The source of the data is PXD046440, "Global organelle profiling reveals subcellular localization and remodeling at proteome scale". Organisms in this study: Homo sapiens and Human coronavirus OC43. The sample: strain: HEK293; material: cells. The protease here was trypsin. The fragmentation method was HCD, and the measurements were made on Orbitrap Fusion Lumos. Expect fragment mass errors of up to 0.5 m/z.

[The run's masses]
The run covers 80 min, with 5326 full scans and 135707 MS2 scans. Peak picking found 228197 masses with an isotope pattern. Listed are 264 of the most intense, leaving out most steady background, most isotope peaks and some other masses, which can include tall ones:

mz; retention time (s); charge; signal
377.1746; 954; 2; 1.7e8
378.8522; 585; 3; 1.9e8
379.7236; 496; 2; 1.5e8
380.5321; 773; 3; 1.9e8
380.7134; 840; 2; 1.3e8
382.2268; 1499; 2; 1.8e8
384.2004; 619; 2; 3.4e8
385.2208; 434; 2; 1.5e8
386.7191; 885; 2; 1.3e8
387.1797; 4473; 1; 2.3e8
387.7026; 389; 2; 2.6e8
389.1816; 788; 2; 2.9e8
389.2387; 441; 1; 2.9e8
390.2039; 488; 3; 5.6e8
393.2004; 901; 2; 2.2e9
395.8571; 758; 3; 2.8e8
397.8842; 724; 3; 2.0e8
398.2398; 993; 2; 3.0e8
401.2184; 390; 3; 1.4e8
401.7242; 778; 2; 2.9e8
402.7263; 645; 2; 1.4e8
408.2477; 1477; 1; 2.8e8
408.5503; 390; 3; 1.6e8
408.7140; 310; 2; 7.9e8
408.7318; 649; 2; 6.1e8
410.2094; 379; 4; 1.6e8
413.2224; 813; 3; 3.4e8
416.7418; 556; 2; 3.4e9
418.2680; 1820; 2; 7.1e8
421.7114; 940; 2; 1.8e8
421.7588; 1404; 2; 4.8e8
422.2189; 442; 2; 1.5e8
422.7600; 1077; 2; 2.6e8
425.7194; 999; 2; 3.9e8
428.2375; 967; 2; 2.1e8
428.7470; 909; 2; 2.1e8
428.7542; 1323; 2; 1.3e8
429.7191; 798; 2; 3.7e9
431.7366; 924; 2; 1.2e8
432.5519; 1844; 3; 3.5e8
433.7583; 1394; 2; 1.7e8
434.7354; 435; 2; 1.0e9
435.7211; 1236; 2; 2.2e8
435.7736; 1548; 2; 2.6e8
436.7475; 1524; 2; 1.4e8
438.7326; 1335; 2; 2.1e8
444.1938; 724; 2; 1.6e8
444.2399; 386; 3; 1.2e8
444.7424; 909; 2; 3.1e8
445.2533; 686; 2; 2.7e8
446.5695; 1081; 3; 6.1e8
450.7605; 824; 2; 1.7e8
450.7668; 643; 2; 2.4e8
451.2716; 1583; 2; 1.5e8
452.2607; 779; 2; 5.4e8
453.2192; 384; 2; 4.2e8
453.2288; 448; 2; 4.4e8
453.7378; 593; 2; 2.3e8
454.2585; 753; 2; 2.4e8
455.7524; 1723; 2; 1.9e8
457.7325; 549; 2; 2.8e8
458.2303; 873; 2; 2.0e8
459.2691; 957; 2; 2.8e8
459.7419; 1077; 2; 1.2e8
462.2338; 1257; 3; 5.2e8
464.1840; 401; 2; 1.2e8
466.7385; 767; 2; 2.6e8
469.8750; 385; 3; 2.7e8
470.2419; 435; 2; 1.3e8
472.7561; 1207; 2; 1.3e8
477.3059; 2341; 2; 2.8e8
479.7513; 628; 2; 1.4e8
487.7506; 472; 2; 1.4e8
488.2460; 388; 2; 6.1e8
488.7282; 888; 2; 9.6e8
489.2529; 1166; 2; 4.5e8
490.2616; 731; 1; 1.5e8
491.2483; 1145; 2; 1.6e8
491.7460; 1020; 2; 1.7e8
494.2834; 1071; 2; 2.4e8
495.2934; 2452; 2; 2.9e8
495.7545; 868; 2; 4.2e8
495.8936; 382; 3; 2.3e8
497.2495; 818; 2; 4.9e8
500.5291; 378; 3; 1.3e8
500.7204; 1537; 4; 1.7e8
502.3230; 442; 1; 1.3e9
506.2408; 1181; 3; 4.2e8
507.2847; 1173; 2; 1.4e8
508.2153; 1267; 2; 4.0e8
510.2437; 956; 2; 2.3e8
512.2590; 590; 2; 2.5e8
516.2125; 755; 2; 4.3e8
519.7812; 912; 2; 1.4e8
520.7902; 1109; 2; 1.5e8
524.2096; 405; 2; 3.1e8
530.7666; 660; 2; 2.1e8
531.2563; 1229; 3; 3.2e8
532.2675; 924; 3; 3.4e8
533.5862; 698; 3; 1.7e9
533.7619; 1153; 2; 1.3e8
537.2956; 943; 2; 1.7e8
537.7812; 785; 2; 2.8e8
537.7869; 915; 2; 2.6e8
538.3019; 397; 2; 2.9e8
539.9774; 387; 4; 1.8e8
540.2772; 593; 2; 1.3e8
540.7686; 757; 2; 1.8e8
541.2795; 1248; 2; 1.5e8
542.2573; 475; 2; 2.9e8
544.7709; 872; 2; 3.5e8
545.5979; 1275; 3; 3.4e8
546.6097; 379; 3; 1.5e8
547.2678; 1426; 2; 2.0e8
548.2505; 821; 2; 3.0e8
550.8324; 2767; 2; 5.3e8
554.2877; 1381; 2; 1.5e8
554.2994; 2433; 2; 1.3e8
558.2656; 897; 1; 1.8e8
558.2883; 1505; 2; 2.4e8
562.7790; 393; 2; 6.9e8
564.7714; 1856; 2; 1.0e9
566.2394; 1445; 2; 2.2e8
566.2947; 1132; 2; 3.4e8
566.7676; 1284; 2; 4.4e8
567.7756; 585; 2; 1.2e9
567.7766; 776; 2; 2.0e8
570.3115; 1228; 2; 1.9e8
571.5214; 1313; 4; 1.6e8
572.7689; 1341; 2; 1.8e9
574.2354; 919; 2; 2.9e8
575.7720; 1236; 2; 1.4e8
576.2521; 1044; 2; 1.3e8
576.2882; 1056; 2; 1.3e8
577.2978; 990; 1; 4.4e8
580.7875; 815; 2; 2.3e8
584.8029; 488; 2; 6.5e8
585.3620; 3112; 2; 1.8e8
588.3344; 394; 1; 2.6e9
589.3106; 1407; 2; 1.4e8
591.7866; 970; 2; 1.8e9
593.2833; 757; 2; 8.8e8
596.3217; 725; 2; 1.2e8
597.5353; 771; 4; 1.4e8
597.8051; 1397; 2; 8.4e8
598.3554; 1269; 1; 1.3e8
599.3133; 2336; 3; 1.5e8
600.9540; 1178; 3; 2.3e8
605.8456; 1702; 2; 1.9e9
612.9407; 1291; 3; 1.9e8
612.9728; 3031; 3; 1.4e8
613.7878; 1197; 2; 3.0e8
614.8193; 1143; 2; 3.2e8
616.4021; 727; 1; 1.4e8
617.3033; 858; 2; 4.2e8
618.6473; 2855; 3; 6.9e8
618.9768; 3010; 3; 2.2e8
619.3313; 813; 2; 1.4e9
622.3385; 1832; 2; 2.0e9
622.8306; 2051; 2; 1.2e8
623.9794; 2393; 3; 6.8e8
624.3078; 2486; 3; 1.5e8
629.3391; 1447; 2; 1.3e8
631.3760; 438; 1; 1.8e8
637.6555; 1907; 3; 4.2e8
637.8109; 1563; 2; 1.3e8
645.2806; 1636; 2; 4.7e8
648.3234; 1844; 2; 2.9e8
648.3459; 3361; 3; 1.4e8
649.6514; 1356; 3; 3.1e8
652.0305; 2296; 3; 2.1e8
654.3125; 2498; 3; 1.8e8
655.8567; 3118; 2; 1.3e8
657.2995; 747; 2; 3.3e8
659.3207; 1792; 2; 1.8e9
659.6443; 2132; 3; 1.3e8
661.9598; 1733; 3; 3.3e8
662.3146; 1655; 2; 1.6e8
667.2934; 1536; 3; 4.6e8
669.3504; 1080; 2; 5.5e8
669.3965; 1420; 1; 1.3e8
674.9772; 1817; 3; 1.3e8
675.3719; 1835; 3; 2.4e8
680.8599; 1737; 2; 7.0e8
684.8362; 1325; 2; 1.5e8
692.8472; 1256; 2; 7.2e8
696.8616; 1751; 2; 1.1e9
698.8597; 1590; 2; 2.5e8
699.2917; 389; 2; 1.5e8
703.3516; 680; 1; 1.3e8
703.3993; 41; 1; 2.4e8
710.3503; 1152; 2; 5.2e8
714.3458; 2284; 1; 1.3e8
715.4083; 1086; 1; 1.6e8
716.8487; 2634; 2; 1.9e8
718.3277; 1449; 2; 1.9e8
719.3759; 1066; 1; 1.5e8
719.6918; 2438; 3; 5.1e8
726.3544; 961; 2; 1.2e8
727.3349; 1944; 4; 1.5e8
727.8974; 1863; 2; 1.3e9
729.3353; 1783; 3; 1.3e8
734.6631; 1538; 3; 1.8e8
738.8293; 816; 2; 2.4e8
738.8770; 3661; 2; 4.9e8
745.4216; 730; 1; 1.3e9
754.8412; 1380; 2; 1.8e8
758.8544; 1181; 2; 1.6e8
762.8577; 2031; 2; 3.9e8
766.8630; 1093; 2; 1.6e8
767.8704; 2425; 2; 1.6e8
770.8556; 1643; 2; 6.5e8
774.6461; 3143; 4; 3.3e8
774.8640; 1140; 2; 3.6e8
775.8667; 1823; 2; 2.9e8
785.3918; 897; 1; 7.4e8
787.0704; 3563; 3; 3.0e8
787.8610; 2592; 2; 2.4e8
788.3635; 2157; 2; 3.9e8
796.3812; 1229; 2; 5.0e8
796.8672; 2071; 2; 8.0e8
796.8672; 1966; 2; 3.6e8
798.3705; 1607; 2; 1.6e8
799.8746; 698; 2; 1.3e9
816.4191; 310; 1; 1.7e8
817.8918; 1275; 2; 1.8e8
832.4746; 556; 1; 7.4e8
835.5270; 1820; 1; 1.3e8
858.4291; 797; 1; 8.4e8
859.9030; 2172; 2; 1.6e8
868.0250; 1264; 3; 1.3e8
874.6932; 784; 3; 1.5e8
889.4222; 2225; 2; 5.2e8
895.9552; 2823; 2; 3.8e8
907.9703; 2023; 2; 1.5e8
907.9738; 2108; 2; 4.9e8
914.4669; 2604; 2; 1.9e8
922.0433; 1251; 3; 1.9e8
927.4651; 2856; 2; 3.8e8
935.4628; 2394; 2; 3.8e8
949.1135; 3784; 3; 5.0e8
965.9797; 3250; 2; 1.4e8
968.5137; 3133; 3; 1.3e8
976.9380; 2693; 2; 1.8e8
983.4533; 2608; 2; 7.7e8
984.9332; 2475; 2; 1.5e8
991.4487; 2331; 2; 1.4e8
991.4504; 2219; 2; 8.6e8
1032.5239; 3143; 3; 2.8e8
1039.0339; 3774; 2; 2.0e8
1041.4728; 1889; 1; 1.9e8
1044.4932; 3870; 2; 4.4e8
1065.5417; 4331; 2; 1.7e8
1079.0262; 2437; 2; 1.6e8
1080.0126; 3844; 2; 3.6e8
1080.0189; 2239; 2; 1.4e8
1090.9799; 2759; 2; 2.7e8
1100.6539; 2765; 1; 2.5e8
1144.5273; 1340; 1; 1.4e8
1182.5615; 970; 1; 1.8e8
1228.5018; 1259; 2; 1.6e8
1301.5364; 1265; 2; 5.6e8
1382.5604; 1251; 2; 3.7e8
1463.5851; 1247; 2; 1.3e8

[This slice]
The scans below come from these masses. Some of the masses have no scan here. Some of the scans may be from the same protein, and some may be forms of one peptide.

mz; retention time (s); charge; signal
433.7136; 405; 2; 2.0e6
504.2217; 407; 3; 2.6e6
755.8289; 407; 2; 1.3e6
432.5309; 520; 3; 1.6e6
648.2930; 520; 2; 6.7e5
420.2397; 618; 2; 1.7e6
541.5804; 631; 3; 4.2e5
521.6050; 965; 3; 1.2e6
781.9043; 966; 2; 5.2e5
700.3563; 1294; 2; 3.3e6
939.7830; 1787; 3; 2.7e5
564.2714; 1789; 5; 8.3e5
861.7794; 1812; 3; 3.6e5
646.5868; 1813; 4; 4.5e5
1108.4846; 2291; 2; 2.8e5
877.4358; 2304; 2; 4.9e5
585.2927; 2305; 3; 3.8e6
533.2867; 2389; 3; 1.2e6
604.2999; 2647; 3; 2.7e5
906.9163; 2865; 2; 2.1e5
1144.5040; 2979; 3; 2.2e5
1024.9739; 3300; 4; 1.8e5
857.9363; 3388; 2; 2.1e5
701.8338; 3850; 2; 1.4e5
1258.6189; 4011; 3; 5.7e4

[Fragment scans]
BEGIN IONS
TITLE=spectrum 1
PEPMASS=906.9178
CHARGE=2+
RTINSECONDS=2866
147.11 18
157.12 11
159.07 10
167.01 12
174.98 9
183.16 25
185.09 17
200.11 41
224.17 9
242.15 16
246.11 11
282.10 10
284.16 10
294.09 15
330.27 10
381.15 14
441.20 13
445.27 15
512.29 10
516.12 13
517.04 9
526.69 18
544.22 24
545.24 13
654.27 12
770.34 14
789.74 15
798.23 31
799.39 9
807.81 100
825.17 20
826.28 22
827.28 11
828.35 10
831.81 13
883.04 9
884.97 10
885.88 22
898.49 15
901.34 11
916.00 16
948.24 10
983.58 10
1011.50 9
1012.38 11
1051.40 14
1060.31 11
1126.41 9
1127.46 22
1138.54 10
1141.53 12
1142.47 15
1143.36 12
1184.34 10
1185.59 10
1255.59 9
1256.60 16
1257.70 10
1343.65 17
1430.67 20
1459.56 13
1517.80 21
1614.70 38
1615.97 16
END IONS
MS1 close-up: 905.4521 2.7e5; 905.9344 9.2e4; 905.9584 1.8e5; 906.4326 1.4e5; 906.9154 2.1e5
Sequences that fit:
#1 AQPSSSEDELDNVFFK, probability 99%
Ions assigned: 147.11 [y1], 294.09 [y2], 441.20 [y3], 654.27 [y5], 1011.50 [y8], 1126.41 [y9], 1255.59 [y10], 807.81 [y14^2], 200.11 [b2], 798.23 [y14-18^2], 183.16 [b2-17], 1141.53 [b11-18], 1142.47 [b11-17], 1256.60 [b12-17], 1143.36 [b11-17+i], 1257.70 [b12-17+i]

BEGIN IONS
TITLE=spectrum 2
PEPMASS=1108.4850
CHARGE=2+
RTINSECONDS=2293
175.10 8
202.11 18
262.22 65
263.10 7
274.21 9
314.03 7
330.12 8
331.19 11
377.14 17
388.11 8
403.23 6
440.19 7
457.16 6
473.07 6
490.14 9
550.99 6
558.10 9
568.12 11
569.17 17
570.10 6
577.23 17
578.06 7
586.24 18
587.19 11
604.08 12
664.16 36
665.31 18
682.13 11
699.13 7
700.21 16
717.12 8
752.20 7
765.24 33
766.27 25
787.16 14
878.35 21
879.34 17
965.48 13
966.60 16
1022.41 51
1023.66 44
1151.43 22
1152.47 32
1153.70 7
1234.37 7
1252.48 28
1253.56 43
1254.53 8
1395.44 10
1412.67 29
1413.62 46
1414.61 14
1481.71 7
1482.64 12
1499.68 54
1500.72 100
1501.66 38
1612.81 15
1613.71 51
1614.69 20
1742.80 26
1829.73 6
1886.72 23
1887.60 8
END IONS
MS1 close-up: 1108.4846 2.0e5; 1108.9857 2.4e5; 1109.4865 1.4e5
Sequences that fit:
#1 NSEGSELSC[Carbamidomethyl]TEGSLTSSLDSR, probability 99%
Ions assigned: 175.10 [y1], 262.22 [y2], 377.14 [y3], 490.14 [y4], 577.23 [y5], 664.16 [y6], 765.24 [y7], 878.35 [y8], 965.48 [y9], 1022.41 [y10], 1151.43 [y11], 1252.48 [y12], 1412.67 [y13], 1499.68 [y14], 1612.81 [y15], 202.11 [b2], 331.19 [b3], 388.11 [b4], 604.08 [b6], 717.12 [b7], 473.07 [y4-17], 1395.44 [y13-17], 1481.71 [y14-18], 1482.64 [y14-17], 314.03 [b3-17], 457.16 [b5-18], 586.24 [b6-18], 699.13 [b7-18], 700.21 [b7-17], 787.16 [b8-17], 578.06 [y5+i], 665.31 [y6+i]

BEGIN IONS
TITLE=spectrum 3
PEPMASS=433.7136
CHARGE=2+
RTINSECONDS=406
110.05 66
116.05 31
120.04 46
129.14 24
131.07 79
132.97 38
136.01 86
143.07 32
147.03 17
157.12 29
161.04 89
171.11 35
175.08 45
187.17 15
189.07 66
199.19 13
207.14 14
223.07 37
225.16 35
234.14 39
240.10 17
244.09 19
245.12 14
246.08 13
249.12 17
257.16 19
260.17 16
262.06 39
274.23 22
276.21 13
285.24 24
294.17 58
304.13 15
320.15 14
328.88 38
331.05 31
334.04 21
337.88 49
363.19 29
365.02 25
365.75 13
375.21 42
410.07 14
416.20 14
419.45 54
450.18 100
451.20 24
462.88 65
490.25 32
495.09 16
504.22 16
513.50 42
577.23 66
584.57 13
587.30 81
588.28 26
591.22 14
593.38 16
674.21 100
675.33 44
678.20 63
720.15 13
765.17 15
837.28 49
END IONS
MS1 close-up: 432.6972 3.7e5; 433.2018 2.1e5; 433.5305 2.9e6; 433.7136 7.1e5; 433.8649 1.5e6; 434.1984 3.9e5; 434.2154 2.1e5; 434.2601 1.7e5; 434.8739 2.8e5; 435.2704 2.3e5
Sequences that fit:
#1 TSTSDLSR, probability 99%
Ions assigned: 175.08 [y1], 375.21 [y3], 490.25 [y4], 577.23 [y5], 678.20 [y6], 189.07 [b2], 157.12 [y1-18], 244.09 [y2-18], 674.21 [b7-18], 161.04 [a2], 262.06 [y2 or a3], 675.33 [b7-18+i]

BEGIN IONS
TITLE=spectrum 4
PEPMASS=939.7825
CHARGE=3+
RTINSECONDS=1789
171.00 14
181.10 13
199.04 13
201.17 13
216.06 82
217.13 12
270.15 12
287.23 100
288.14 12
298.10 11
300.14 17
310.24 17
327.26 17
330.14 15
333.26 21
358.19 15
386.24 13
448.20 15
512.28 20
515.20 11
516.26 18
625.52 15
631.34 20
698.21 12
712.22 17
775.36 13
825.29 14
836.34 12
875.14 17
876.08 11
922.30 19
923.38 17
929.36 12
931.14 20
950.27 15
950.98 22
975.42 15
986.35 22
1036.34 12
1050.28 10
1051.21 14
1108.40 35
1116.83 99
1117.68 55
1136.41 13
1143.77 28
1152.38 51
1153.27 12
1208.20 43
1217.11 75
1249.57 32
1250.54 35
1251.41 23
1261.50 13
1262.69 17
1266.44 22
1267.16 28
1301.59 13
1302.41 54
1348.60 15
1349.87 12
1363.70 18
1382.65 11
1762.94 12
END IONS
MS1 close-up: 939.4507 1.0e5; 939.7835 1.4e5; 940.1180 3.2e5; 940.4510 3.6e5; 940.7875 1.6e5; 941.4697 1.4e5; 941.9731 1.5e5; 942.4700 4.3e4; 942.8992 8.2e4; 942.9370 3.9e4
Sequences that fit:
#1 SQAVEAPSVSVNHYSPNSHQHIDWK, probability 99%
Ions assigned: 333.26 [y2], 448.20 [y3], 698.21 [y5], 1261.50 [y10], 631.34 [y10^2], 1348.60 [y11], 825.29 [y13^2], 1762.94 [y14], 975.42 [y16^2], 1116.83 [y19^2], 1152.38 [y20^2], 1266.44 [y22^2], 1301.59 [y23^2], 216.06 [b2], 287.23 [b3], 386.24 [b4], 515.20 [b5], 199.04 [b2-17], 270.15 [b3-17], 358.19 [a4]

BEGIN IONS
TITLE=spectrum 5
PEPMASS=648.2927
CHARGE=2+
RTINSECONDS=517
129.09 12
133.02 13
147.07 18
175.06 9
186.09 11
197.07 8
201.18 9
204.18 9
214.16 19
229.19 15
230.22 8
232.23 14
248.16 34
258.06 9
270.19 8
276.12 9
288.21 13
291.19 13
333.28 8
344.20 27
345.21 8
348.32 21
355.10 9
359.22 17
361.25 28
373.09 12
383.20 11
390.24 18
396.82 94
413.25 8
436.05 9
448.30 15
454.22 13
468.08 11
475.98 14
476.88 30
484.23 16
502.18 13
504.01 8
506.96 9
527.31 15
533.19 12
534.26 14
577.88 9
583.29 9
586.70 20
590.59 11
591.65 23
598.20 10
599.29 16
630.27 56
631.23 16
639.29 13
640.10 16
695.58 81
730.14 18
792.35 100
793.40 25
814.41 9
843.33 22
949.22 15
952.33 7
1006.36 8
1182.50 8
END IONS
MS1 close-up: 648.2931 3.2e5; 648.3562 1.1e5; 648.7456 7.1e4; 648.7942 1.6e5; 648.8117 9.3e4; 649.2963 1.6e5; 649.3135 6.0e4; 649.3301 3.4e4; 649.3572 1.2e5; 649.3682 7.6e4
Sequences that fit:
#1 LDDC[Carbamidomethyl]PPAHTNR, probability 99%
Ions assigned: 175.06 [y1], 390.24 [y3], 527.31 [y4], 598.20 [y5], 695.58 [y6], 348.32 [y6^2], 792.35 [y7], 396.82 [y7^2], 476.88 [y8^2], 534.26 [y9^2], 1182.50 [y10], 229.19 [b2], 344.20 [b3], 583.29 [b5-18], 201.18 [a2], 639.29 [parent-18^2], 793.40 [y7+i]

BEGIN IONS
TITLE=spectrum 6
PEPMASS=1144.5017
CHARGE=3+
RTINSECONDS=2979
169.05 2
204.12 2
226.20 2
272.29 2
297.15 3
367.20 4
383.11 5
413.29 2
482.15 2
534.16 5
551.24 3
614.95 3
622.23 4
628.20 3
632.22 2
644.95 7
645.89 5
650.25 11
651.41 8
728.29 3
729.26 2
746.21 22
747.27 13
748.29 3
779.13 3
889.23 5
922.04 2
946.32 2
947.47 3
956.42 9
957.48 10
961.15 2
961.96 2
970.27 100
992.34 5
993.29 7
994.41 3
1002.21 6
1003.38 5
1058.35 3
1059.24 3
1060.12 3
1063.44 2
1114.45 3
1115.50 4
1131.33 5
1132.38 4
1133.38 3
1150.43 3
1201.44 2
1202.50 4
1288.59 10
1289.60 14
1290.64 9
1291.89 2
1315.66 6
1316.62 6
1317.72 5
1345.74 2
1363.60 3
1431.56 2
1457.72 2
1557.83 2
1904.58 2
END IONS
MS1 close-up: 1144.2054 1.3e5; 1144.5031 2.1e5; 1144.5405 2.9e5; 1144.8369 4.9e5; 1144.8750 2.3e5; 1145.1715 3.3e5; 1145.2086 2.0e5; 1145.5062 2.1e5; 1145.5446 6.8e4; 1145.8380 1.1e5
Sequences that fit:
#1 TRSWDY[Phospho]IEGQDETLENVNSGTPIPDSNGEK, probability 50%
#2 TRS[Phospho]WDYIEGQDETLENVNSGTPIPDSNGEK, probability 30%
#3 T[Phospho]RSWDYIEGQDETLENVNSGTPIPDSNGEK, probability 5%
Too few site-determining ions to place the modification firmly.
Ions assigned (best match): 534.16 [y5], 746.21 [y7], 956.42 [y9], 1114.45 [y11], 1201.44 [y12], 1315.66 [y13], 1058.35 [y20^2], 889.23 [b6], 1002.21 [b7], 1131.33 [b8], 1431.56 [b11], 728.29 [y7-18], 628.20 [b5-18], 1288.59 [a10], 747.27 [y7+i], 1132.38 [b8+i]

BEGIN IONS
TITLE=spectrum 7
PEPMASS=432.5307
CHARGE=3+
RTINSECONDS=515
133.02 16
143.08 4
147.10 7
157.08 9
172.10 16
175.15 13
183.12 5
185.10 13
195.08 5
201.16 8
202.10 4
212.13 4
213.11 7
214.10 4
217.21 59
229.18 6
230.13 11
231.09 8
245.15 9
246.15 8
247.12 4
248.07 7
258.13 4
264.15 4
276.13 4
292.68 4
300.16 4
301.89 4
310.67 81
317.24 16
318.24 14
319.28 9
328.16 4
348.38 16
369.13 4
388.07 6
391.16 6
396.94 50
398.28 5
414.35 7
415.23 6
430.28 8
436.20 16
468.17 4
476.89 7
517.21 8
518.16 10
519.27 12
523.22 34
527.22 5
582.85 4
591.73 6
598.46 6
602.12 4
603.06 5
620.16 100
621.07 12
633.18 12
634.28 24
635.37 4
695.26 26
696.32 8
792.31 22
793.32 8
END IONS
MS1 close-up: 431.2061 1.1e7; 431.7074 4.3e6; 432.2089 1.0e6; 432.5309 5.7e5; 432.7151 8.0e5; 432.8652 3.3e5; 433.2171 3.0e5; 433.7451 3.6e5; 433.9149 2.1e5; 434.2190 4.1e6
Same neutral mass as scan 5, at another charge and at about the same time. Recurring here: scan 5's b2, y1, y4, y6, y6^2, y7, y7^2 and y8^2.
Sequences that fit:
#1 LDDC[Carbamidomethyl]PPAHTNR, probability 99%
Ions assigned: 175.15 [y1], 527.22 [y4], 695.26 [y6], 348.38 [y6^2], 792.31 [y7], 396.94 [y7^2], 476.89 [y8^2], 591.73 [y10^2], 229.18 [b2], 157.08 [y1-18], 696.32 [y6+i], 793.32 [y7+i]

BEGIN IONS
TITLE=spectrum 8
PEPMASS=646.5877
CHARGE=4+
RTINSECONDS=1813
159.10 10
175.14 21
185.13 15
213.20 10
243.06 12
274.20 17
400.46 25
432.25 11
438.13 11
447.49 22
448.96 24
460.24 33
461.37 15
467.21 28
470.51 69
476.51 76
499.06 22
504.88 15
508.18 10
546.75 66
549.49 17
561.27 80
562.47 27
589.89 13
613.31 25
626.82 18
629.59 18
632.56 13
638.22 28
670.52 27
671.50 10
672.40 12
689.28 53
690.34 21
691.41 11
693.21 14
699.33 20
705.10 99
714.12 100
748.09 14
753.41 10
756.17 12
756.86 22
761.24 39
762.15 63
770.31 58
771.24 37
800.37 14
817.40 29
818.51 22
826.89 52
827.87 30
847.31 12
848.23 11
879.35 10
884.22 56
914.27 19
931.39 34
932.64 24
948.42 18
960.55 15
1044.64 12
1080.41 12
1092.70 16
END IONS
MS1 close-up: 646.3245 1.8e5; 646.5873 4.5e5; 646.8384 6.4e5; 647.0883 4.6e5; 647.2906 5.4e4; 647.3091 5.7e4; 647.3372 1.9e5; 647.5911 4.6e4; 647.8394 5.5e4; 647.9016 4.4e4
Sequences that fit:
#1 DQRPVNHLHQNSLLNQQTWVR, probability 99%
Ions assigned: 175.14 [y1], 274.20 [y2], 460.24 [y3], 561.27 [y4], 689.28 [y5], 817.40 [y6], 931.39 [y7], 1092.70 [y18^2], 847.31 [b7], 960.55 [b8], 549.49 [b9^2], 613.31 [b10^2], 670.52 [b11^2], 714.12 [b12^2], 476.51 [b12^3], 770.31 [b13^2], 826.89 [b14^2], 884.22 [b15^2], 948.42 [b16^2], 800.37 [y6-17], 159.10 [Imm-W], 690.34 [y5+i]

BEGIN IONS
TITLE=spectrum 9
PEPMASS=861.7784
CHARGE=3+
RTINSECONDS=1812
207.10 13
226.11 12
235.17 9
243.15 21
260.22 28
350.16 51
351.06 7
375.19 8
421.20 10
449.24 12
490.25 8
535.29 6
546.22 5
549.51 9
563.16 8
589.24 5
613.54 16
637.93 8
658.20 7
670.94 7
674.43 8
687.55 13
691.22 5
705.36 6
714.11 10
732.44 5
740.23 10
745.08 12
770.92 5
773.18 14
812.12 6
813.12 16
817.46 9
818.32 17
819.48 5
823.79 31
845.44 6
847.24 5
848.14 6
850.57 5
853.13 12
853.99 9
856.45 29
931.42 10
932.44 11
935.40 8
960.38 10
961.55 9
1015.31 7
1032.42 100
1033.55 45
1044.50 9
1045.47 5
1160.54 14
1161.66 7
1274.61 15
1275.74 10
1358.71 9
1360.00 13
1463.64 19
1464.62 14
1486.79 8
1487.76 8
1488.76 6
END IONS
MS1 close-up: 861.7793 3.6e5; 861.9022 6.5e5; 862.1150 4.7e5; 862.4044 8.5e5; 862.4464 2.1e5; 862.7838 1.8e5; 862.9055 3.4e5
Same neutral mass as scan 8, at another charge and at about the same time. Recurring here: scan 8's b7, b8, b9^2, b10^2, b12^2, y6 and y7.
Sequences that fit:
#1 DQRPVNHLHQNSLLNQQTWVR, probability 90%
Ions assigned: 817.46 [y6], 931.42 [y7], 1044.50 [y8], 1358.71 [y11], 1486.79 [y12], 823.79 [y20^3], 847.24 [b7], 960.38 [b8], 549.51 [b9^2], 613.54 [b10^2], 714.11 [b12^2], 226.11 [b2-18], 932.44 [a8], 1045.47 [y8+i], 1487.76 [y12+i]

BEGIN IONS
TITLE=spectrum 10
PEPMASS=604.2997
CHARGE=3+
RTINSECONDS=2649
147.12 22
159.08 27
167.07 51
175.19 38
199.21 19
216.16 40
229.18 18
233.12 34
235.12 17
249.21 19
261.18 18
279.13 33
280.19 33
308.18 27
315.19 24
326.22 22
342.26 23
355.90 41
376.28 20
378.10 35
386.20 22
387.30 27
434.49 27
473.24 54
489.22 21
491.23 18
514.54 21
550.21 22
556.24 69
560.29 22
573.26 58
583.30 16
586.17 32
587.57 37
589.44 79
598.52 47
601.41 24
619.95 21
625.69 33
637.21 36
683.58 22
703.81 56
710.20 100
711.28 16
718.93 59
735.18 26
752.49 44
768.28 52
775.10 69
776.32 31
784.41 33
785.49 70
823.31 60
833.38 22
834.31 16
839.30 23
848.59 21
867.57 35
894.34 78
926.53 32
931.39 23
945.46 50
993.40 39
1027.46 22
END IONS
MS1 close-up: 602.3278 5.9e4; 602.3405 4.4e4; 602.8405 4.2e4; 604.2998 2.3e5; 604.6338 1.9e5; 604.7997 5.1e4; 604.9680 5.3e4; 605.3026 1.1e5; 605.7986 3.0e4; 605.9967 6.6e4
Sequences that fit:
#1 H[Carbamidomethyl]LEEAFTSEHWLVR, probability 50%
#2 [Carbamidomethyl]-HLEEAFTSEHWLVR, probability 10%
Too few site-determining ions to place the modification firmly.
Ions assigned (best match): 175.19 [y1], 387.30 [y3], 573.26 [y4], 710.20 [y5], 839.30 [y6], 926.53 [y7], 1027.46 [y8], 514.54 [y8^2], 587.57 [y9^2], 752.49 [y12^2], 308.18 [b2], 637.21 [b5], 784.41 [b6], 619.95 [b10^2], 167.07 [a1], 280.19 [a2], 598.52 [parent-18^3], 159.08 [Imm-W], 711.28 [y5+i]

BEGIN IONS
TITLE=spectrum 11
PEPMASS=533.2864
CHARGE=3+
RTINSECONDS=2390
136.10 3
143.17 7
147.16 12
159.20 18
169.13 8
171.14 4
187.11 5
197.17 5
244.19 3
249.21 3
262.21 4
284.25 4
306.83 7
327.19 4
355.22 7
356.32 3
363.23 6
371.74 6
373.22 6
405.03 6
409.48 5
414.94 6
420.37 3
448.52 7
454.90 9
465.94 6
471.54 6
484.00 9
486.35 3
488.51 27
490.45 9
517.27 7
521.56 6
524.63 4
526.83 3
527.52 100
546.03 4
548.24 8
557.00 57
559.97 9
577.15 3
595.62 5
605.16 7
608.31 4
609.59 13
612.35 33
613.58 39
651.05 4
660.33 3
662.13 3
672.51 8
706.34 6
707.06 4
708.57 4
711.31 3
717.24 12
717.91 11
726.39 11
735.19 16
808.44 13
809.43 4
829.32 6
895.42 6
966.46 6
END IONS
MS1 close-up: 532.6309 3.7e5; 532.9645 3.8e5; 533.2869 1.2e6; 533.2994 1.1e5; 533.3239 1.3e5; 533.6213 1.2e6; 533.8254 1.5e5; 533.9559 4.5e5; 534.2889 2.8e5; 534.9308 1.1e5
Sequences that fit:
#1 EGWLHFRPLVTDK, probability 99%
Ions assigned: 147.16 [y1], 262.21 [y2], 363.23 [y3], 672.51 [y6], 414.94 [y7^2], 488.51 [y8^2], 557.00 [y9^2], 613.58 [y10^2], 735.19 [y12^2], 490.45 [y12^3], 187.11 [b2], 373.22 [b3], 486.35 [b4], 169.13 [b2-18], 355.22 [b3-18], 454.90 [b7-18^2], 559.97 [b9-18^2], 609.59 [b10-18^2], 717.24 [b12-18^2], 548.24 [y9-18^2 or y9-17^2], 527.52 [parent-18^3], 159.20 [Imm-W]

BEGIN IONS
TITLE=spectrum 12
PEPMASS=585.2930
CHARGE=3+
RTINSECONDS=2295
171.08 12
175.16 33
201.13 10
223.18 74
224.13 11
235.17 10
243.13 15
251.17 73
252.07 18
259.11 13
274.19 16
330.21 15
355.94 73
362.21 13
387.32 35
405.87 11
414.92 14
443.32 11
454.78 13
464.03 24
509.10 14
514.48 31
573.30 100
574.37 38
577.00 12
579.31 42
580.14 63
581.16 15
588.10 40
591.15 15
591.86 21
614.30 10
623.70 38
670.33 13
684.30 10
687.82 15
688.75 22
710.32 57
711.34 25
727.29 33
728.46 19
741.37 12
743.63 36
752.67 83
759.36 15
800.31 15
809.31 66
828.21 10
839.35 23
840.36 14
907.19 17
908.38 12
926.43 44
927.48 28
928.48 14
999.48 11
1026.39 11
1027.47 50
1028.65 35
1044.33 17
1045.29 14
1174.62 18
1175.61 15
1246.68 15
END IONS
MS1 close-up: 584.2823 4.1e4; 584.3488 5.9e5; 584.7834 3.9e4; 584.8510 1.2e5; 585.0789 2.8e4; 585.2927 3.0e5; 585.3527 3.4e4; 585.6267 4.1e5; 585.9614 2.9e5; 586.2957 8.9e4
Sequences that fit:
#1 HLEEAFTSEHWLVR, probability 99%
Ions assigned: 175.16 [y1], 274.19 [y2], 387.32 [y3], 573.30 [y4], 710.32 [y5], 355.94 [y5^2], 839.35 [y6], 926.43 [y7], 464.03 [y7^2], 1027.47 [y8], 514.48 [y8^2], 1174.62 [y9], 588.10 [y9^2], 623.70 [y10^2], 687.82 [y11^2], 752.67 [y12^2], 809.31 [y13^2], 251.17 [b2], 509.10 [b4], 580.14 [b5], 727.29 [b6], 828.21 [b7], 414.92 [b7^2], 1044.33 [b9], 591.15 [b10^2], 684.30 [b11^2], 454.78 [y7-18^2], 614.30 [y10-18^2], 362.21 [b3-18], 405.87 [b7-18^2], 1026.39 [b9-18], 223.18 [a2], 579.31 [parent-18^3], 574.37 [y4+i], 581.16 [b5+i], 711.34 [y5+i], 728.46 [b6+i], 840.36 [y6+i], 927.48 [y7+i], 1028.65 [y8+i], 1045.29 [b9+i], 1175.61 [y9+i]

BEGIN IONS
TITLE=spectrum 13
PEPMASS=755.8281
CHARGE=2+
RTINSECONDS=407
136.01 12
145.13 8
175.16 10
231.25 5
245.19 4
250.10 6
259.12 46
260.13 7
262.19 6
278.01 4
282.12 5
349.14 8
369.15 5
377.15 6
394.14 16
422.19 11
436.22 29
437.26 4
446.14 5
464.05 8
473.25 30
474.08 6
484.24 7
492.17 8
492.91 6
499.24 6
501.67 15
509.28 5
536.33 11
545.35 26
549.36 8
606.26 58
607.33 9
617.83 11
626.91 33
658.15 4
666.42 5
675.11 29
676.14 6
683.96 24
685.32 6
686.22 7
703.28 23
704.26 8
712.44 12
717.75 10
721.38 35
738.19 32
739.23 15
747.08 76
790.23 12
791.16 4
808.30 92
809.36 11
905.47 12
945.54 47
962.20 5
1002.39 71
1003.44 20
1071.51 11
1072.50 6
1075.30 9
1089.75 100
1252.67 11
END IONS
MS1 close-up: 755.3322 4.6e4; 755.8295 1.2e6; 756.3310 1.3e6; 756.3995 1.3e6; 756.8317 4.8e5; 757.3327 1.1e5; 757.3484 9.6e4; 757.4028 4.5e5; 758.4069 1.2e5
Sequences that fit:
#1 SGNYSGHSDGISSSR, probability 99%
Ions assigned: 175.16 [y1], 262.19 [y2], 349.14 [y3], 436.22 [y4], 549.36 [y5], 606.26 [y6], 721.38 [y7], 808.30 [y8], 945.54 [y9], 473.25 [y9^2], 1002.39 [y10], 501.67 [y10^2], 1089.75 [y11], 545.35 [y11^2], 1252.67 [y12], 626.91 [y12^2], 683.96 [y13^2], 712.44 [y14^2], 145.13 [b2], 259.12 [b3], 422.19 [b4], 509.28 [b5], 703.28 [b7], 790.23 [b8], 905.47 [b9], 962.20 [b10], 1075.30 [b11], 245.19 [y2-17], 1071.51 [y11-18], 536.33 [y11-18^2], 617.83 [y12-18^2], 492.17 [b5-17], 685.32 [b7-18], 686.22 [b7-17], 231.25 [a3], 394.14 [a4], 747.08 [parent-18^2], 136.01 [Imm-Y], 437.26 [y4+i], 607.33 [y6+i], 791.16 [b8+i], 809.36 [y8+i], 1003.44 [y10+i]

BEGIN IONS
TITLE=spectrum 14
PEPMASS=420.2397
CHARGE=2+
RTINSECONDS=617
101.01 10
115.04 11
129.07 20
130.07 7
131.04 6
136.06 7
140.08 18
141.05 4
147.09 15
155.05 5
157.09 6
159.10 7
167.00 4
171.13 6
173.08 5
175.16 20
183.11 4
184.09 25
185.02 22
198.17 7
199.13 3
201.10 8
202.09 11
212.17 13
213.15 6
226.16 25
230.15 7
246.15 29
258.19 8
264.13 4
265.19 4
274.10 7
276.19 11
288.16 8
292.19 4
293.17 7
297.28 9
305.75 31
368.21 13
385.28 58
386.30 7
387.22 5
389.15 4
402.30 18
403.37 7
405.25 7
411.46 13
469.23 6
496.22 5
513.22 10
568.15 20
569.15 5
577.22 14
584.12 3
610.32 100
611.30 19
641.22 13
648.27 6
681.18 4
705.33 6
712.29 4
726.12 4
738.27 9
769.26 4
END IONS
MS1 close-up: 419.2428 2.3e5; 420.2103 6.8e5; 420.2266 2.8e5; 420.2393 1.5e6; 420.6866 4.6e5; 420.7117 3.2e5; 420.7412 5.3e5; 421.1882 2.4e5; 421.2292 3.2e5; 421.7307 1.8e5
Sequences that fit:
#1 QTPQPLR, probability 99%
Ions assigned: 175.16 [y1], 288.16 [y2], 385.28 [y3], 513.22 [y4], 610.32 [y5], 305.75 [y5^2], 230.15 [b2], 157.09 [y1-18], 368.21 [y3-17], 496.22 [y4-17], 212.17 [b2-18], 648.27 [b6-17], 101.01 [a1], 202.09 [a2], 411.46 [parent-18^2], 386.30 [y3+i], 611.30 [y5+i]

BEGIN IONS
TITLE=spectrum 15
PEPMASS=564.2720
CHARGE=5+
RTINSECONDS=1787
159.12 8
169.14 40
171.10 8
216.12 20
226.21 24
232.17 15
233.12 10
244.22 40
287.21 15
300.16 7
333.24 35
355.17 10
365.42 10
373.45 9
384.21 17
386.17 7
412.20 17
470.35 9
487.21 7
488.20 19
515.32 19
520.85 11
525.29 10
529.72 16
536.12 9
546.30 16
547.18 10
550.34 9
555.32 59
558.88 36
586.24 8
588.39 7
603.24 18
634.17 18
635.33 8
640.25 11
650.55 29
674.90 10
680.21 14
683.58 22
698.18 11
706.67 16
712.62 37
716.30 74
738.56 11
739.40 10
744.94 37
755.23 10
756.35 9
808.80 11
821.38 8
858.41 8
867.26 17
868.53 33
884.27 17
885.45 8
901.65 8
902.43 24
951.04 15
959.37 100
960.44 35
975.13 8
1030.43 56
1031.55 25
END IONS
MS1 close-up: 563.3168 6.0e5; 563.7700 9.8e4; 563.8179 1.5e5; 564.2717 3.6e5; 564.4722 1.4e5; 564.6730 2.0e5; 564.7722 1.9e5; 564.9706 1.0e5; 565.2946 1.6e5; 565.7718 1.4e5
The same neutral mass as scan 4, in a different charge state and at about the same time. Recurring here: that scan's b2, b3, b4, b5, y2 and y16^2.
Sequences that fit:
#1 SQAVEAPSVSVNHYSPNSHQHIDWK, probability 99%
Ions assigned: 333.24 [y2], 674.90 [y11^2], 588.39 [y14^3], 975.13 [y16^2], 650.55 [y16^3], 712.62 [y18^3], 744.94 [y19^3], 868.53 [y23^3], 216.12 [b2], 287.21 [b3], 386.17 [b4], 515.32 [b5], 586.24 [b6], 487.21 [a5], 683.58 [b7 or y17^3], 159.12 [Imm-W]

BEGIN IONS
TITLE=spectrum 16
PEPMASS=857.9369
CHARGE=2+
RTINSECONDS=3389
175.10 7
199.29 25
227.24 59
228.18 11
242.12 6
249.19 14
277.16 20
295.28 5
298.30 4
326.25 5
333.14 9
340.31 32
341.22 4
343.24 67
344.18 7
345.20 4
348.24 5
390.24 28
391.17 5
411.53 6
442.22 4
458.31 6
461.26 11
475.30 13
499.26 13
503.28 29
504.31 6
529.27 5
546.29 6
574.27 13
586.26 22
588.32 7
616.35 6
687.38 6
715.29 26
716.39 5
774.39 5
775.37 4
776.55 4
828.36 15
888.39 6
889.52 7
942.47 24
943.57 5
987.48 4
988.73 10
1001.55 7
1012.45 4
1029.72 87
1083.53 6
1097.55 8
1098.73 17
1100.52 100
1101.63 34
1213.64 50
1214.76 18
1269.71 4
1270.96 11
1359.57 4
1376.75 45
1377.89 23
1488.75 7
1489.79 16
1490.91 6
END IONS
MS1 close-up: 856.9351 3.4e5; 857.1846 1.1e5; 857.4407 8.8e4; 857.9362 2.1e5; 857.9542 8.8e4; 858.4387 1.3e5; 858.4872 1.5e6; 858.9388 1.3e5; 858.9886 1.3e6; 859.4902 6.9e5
Sequences that fit: no peptide assigned

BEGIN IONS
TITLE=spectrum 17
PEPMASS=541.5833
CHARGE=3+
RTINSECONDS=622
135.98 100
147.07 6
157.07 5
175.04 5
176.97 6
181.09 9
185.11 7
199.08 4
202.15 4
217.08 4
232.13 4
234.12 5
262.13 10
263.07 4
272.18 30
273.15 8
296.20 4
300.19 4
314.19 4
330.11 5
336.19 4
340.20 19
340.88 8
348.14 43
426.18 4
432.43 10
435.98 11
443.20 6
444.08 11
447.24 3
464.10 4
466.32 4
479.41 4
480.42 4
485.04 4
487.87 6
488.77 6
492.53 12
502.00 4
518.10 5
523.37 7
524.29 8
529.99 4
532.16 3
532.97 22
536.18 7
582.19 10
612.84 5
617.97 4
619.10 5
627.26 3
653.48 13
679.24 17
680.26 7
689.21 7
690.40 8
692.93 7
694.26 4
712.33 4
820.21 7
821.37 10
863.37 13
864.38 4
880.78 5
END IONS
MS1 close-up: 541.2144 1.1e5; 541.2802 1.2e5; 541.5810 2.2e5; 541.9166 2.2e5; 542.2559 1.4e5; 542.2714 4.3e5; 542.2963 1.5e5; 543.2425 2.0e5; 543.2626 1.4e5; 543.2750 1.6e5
Sequences that fit:
#1 ESTPSEEPSPPHNSK, probability 99%
Ions assigned: 147.07 [y1], 234.12 [y2], 348.14 [y3], 582.19 [y5], 679.24 [y6], 340.20 [y6^2], 863.37 [y8], 432.43 [y8^2], 653.48 [y12^2], 435.98 [y12^3], 502.00 [b5], 330.11 [y3-18], 680.26 [y6+i], 864.38 [y8+i]

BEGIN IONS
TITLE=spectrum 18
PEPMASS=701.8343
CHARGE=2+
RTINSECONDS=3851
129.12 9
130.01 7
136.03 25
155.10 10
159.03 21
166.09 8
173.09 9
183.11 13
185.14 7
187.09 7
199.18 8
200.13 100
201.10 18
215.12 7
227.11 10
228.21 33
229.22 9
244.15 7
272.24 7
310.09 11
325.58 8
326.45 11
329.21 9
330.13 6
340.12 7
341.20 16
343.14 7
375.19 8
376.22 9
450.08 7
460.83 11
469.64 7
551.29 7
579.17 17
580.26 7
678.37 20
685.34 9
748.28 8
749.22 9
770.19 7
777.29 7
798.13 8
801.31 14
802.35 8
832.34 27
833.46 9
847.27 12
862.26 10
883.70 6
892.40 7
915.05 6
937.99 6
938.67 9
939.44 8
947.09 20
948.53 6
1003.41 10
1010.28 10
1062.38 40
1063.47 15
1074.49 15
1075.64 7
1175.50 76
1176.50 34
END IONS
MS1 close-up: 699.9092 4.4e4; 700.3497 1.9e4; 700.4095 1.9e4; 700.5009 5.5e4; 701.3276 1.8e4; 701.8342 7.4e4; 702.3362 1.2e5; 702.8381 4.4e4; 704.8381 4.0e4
Sequences that fit:
#1 NILDDFREAYF, probability 99%
Ions assigned: 166.09 [y1], 329.21 [y2], 685.34 [y5], 343.14 [y5^2], 832.34 [y6], 1062.38 [y8], 1175.50 [y9], 228.21 [b2], 341.20 [b3], 1003.41 [b8], 1074.49 [b9], 200.13 [a2], 136.03 [Imm-Y], 833.46 [y6+i], 1063.47 [y8+i], 1075.64 [b9+i], 1176.50 [y9+i]

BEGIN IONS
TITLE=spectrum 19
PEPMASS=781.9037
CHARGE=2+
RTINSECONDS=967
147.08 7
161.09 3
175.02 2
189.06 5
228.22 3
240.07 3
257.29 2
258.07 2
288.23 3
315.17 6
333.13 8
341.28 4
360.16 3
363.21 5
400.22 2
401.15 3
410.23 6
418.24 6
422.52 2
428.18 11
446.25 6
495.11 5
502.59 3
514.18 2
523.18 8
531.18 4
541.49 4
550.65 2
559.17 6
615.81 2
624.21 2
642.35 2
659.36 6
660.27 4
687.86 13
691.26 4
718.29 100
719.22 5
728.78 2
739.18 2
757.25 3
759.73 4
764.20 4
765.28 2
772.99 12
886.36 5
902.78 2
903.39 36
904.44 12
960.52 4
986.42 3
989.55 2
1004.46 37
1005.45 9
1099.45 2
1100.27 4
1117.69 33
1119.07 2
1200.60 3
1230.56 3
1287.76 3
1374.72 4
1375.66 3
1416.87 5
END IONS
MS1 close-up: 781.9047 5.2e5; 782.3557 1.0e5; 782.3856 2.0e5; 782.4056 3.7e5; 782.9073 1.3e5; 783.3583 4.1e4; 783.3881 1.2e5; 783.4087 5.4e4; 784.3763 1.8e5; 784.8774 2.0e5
Sequences that fit:
#1 STGSLLTPTRGESEK, probability 99%
Ions assigned: 147.08 [y1], 363.21 [y3], 903.39 [y8], 1004.46 [y9], 1117.69 [y10], 1230.56 [y11], 615.81 [y11^2], 659.36 [y12^2], 1374.72 [y13], 687.86 [y13^2], 189.06 [b2], 333.13 [b4], 446.25 [b5], 757.25 [b8], 1200.60 [b12], 1287.76 [b13], 258.07 [y2-18], 886.36 [y8-17], 228.22 [b3-18], 315.17 [b4-18], 428.18 [b5-18], 642.35 [b7-18], 161.09 [a2], 418.24 [a5], 772.99 [parent-18^2], 904.44 [y8+i], 1005.45 [y9+i], 1375.66 [y13+i]

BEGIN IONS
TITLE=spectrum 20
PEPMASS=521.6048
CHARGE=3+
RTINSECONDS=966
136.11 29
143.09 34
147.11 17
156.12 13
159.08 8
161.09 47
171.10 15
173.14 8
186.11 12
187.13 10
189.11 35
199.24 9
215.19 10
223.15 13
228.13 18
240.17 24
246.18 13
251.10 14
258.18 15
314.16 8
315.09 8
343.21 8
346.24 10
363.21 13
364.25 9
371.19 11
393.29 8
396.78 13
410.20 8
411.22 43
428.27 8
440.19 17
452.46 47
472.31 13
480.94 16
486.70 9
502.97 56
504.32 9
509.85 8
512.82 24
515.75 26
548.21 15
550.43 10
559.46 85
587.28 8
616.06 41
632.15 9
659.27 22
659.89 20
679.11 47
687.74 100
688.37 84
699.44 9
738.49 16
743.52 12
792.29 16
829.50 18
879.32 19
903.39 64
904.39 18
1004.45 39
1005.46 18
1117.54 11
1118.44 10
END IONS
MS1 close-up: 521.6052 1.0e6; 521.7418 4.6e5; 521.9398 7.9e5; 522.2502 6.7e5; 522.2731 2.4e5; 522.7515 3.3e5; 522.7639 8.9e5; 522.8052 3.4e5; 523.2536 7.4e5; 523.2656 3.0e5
Same neutral mass as scan 19, in a different charge state and at about the same time. Shared peaks include that scan's y1, y3, y8, y9, y10, y11^2, y12^2 and y13^2.
Sequences that fit:
#1 STGSLLTPTRGESEK, probability 99%
Ions assigned: 147.11 [y1], 363.21 [y3], 903.39 [y8], 452.46 [y8^2], 1004.45 [y9], 502.97 [y9^2], 1117.54 [y10], 559.46 [y10^2], 616.06 [y11^2], 411.22 [y11^3], 659.27 [y12^2], 440.19 [y12^3], 687.74 [y13^2], 738.49 [y14^2], 189.11 [b2], 246.18 [b3], 258.18 [y2-18], 173.14 [y3-18^2], 171.10 [b2-18], 228.13 [b3-18], 428.27 [b5-18], 161.09 [a2], 515.75 [parent-18^3], 904.39 [y8+i], 1005.46 [y9+i]

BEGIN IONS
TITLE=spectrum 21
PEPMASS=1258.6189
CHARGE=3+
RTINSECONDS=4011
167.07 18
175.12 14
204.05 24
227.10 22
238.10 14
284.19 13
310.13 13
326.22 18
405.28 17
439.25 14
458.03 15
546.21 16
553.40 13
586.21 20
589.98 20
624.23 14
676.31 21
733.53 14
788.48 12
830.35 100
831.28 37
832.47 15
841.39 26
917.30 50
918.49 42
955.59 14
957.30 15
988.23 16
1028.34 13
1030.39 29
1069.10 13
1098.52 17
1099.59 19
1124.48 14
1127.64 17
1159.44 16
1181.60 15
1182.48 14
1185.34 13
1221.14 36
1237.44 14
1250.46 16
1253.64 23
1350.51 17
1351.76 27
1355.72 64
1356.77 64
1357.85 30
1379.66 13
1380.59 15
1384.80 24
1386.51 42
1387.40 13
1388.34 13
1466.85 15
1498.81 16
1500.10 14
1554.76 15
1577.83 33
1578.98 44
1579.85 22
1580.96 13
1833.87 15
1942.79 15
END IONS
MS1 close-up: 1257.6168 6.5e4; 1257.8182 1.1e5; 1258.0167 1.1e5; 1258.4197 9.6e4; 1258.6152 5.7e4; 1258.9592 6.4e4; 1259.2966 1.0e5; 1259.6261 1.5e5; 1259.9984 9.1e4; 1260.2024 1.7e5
Sequences that fit:
#1 N[Deamidated]IPEPPPIC[Carbamidomethyl]YPWLPSAPSAMAQPVEISPPDSSLSK, probability 90%
Ions assigned: 830.35 [y8], 917.30 [y9], 1030.39 [y10], 1159.44 [y11], 1355.72 [y13], 1554.76 [y15], 1098.52 [y22^2], 326.22 [b3], 1578.98 [b13], 1833.87 [b16], 841.39 [b8-18], 733.53 [y7 or b12^2], 831.28 [y8+i], 1356.77 [y13+i], 1579.85 [b13+i]

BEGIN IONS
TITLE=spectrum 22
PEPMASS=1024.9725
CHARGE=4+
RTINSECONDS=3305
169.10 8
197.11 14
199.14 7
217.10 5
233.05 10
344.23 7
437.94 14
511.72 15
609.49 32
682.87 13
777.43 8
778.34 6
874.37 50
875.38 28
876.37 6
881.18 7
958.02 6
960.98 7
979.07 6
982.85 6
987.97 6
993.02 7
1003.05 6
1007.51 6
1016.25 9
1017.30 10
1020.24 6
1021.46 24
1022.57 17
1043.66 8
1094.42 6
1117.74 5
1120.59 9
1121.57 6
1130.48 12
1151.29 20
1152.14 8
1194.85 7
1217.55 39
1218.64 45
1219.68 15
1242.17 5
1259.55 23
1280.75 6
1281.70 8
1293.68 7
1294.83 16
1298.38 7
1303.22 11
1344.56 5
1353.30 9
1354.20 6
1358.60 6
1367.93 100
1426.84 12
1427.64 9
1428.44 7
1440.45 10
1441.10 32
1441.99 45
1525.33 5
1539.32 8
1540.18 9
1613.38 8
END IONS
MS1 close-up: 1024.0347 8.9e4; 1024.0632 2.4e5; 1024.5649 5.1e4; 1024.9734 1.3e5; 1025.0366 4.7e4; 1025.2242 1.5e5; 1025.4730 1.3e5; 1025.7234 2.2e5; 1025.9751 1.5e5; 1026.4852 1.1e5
Sequences that fit:
#1 GDEADDERSELISEGRPVETDSESEFPVFPTALTSER, probability 90%
Ions assigned: 777.43 [y7], 874.37 [y8], 437.94 [y8^2], 1021.46 [y9], 511.72 [y9^2], 1120.59 [y10], 1217.55 [y11], 682.87 [y12^2], 1151.29 [b21^2], 1194.85 [b22^2], 1293.68 [b24-18^2], 609.49 [b11^2 or y11^2], 1440.45 [b26^2 or y26^2], 875.38 [y8+i], 1022.57 [y9+i], 1121.57 [y10+i]

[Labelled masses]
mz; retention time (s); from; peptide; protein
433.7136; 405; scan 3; TSTSDLSR; ARHGAP21
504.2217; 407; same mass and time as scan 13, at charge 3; SGNYSGHSDGISSSR; ARHGAP21
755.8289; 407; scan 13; SGNYSGHSDGISSSR; ARHGAP21
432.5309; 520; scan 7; LDDC[Carbamidomethyl]PPAHTNR; ARHGAP21
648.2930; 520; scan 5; LDDC[Carbamidomethyl]PPAHTNR; ARHGAP21
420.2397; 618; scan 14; QTPQPLR; ARHGAP21
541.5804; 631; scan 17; ESTPSEEPSPPHNSK; ARHGAP21
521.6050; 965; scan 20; STGSLLTPTRGESEK; ARHGAP21
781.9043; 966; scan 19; STGSLLTPTRGESEK; ARHGAP21
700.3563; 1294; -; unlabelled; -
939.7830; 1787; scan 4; SQAVEAPSVSVNHYSPNSHQHIDWK; ARHGAP21
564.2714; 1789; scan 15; SQAVEAPSVSVNHYSPNSHQHIDWK; ARHGAP21
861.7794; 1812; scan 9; DQRPVNHLHQNSLLNQQTWVR; ARHGAP21
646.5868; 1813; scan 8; DQRPVNHLHQNSLLNQQTWVR; ARHGAP21
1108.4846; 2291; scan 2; NSEGSELSC[Carbamidomethyl]TEGSLTSSLDSR; ARHGAP21
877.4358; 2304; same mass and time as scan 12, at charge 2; HLEEAFTSEHWLVR; STT3B
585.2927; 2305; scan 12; HLEEAFTSEHWLVR; STT3B
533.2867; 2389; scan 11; EGWLHFRPLVTDK; ARHGAP21
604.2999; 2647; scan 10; H[Carbamidomethyl]LEEAFTSEHWLVR (uncertain); STT3B, if the peptide is right
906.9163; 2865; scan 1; AQPSSSEDELDNVFFK; ARHGAP21
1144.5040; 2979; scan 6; TRSWDY[Phospho]IEGQDETLENVNSGTPIPDSNGEK (site uncertain); ARHGAP21
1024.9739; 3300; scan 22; GDEADDERSELISEGRPVETDSESEFPVFPTALTSER; ARHGAP21
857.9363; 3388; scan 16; unlabelled; -
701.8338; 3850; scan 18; NILDDFREAYF; STT3B
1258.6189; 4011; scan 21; N[Deamidated]IPEPPPIC[Carbamidomethyl]YPWLPSAPSAMAQPVEISPPDSSLSK; ARHGAP21

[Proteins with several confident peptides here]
- Scans 1, 2, 3, 4, 5, 6, 7, 8, 9, 11, 13, 14, 15, 17, 19, 20, 21 and 22: 14 peptides of Rho GTPase-activating protein 21 (ARHGAP21, Q5T5U3). These scans cover residues 195-229, 348-387, 493-522, 648-668, 746-752, 935-947, 1149-1159, 1428-1443, 1496-1510, 1616-1652, 1668-1688, 1742-1756 and 1860-1867 of its 1958 residues.
- Scans 12 and 18: 2 peptides of Dolichyl-diphosphooligosaccharide--protein glycosyltransferase subunit STT3B (STT3B, Q8TCJ2). These scans cover residues 579-589 and 755-768 of its 826 residues. Scan 10 may belong here too.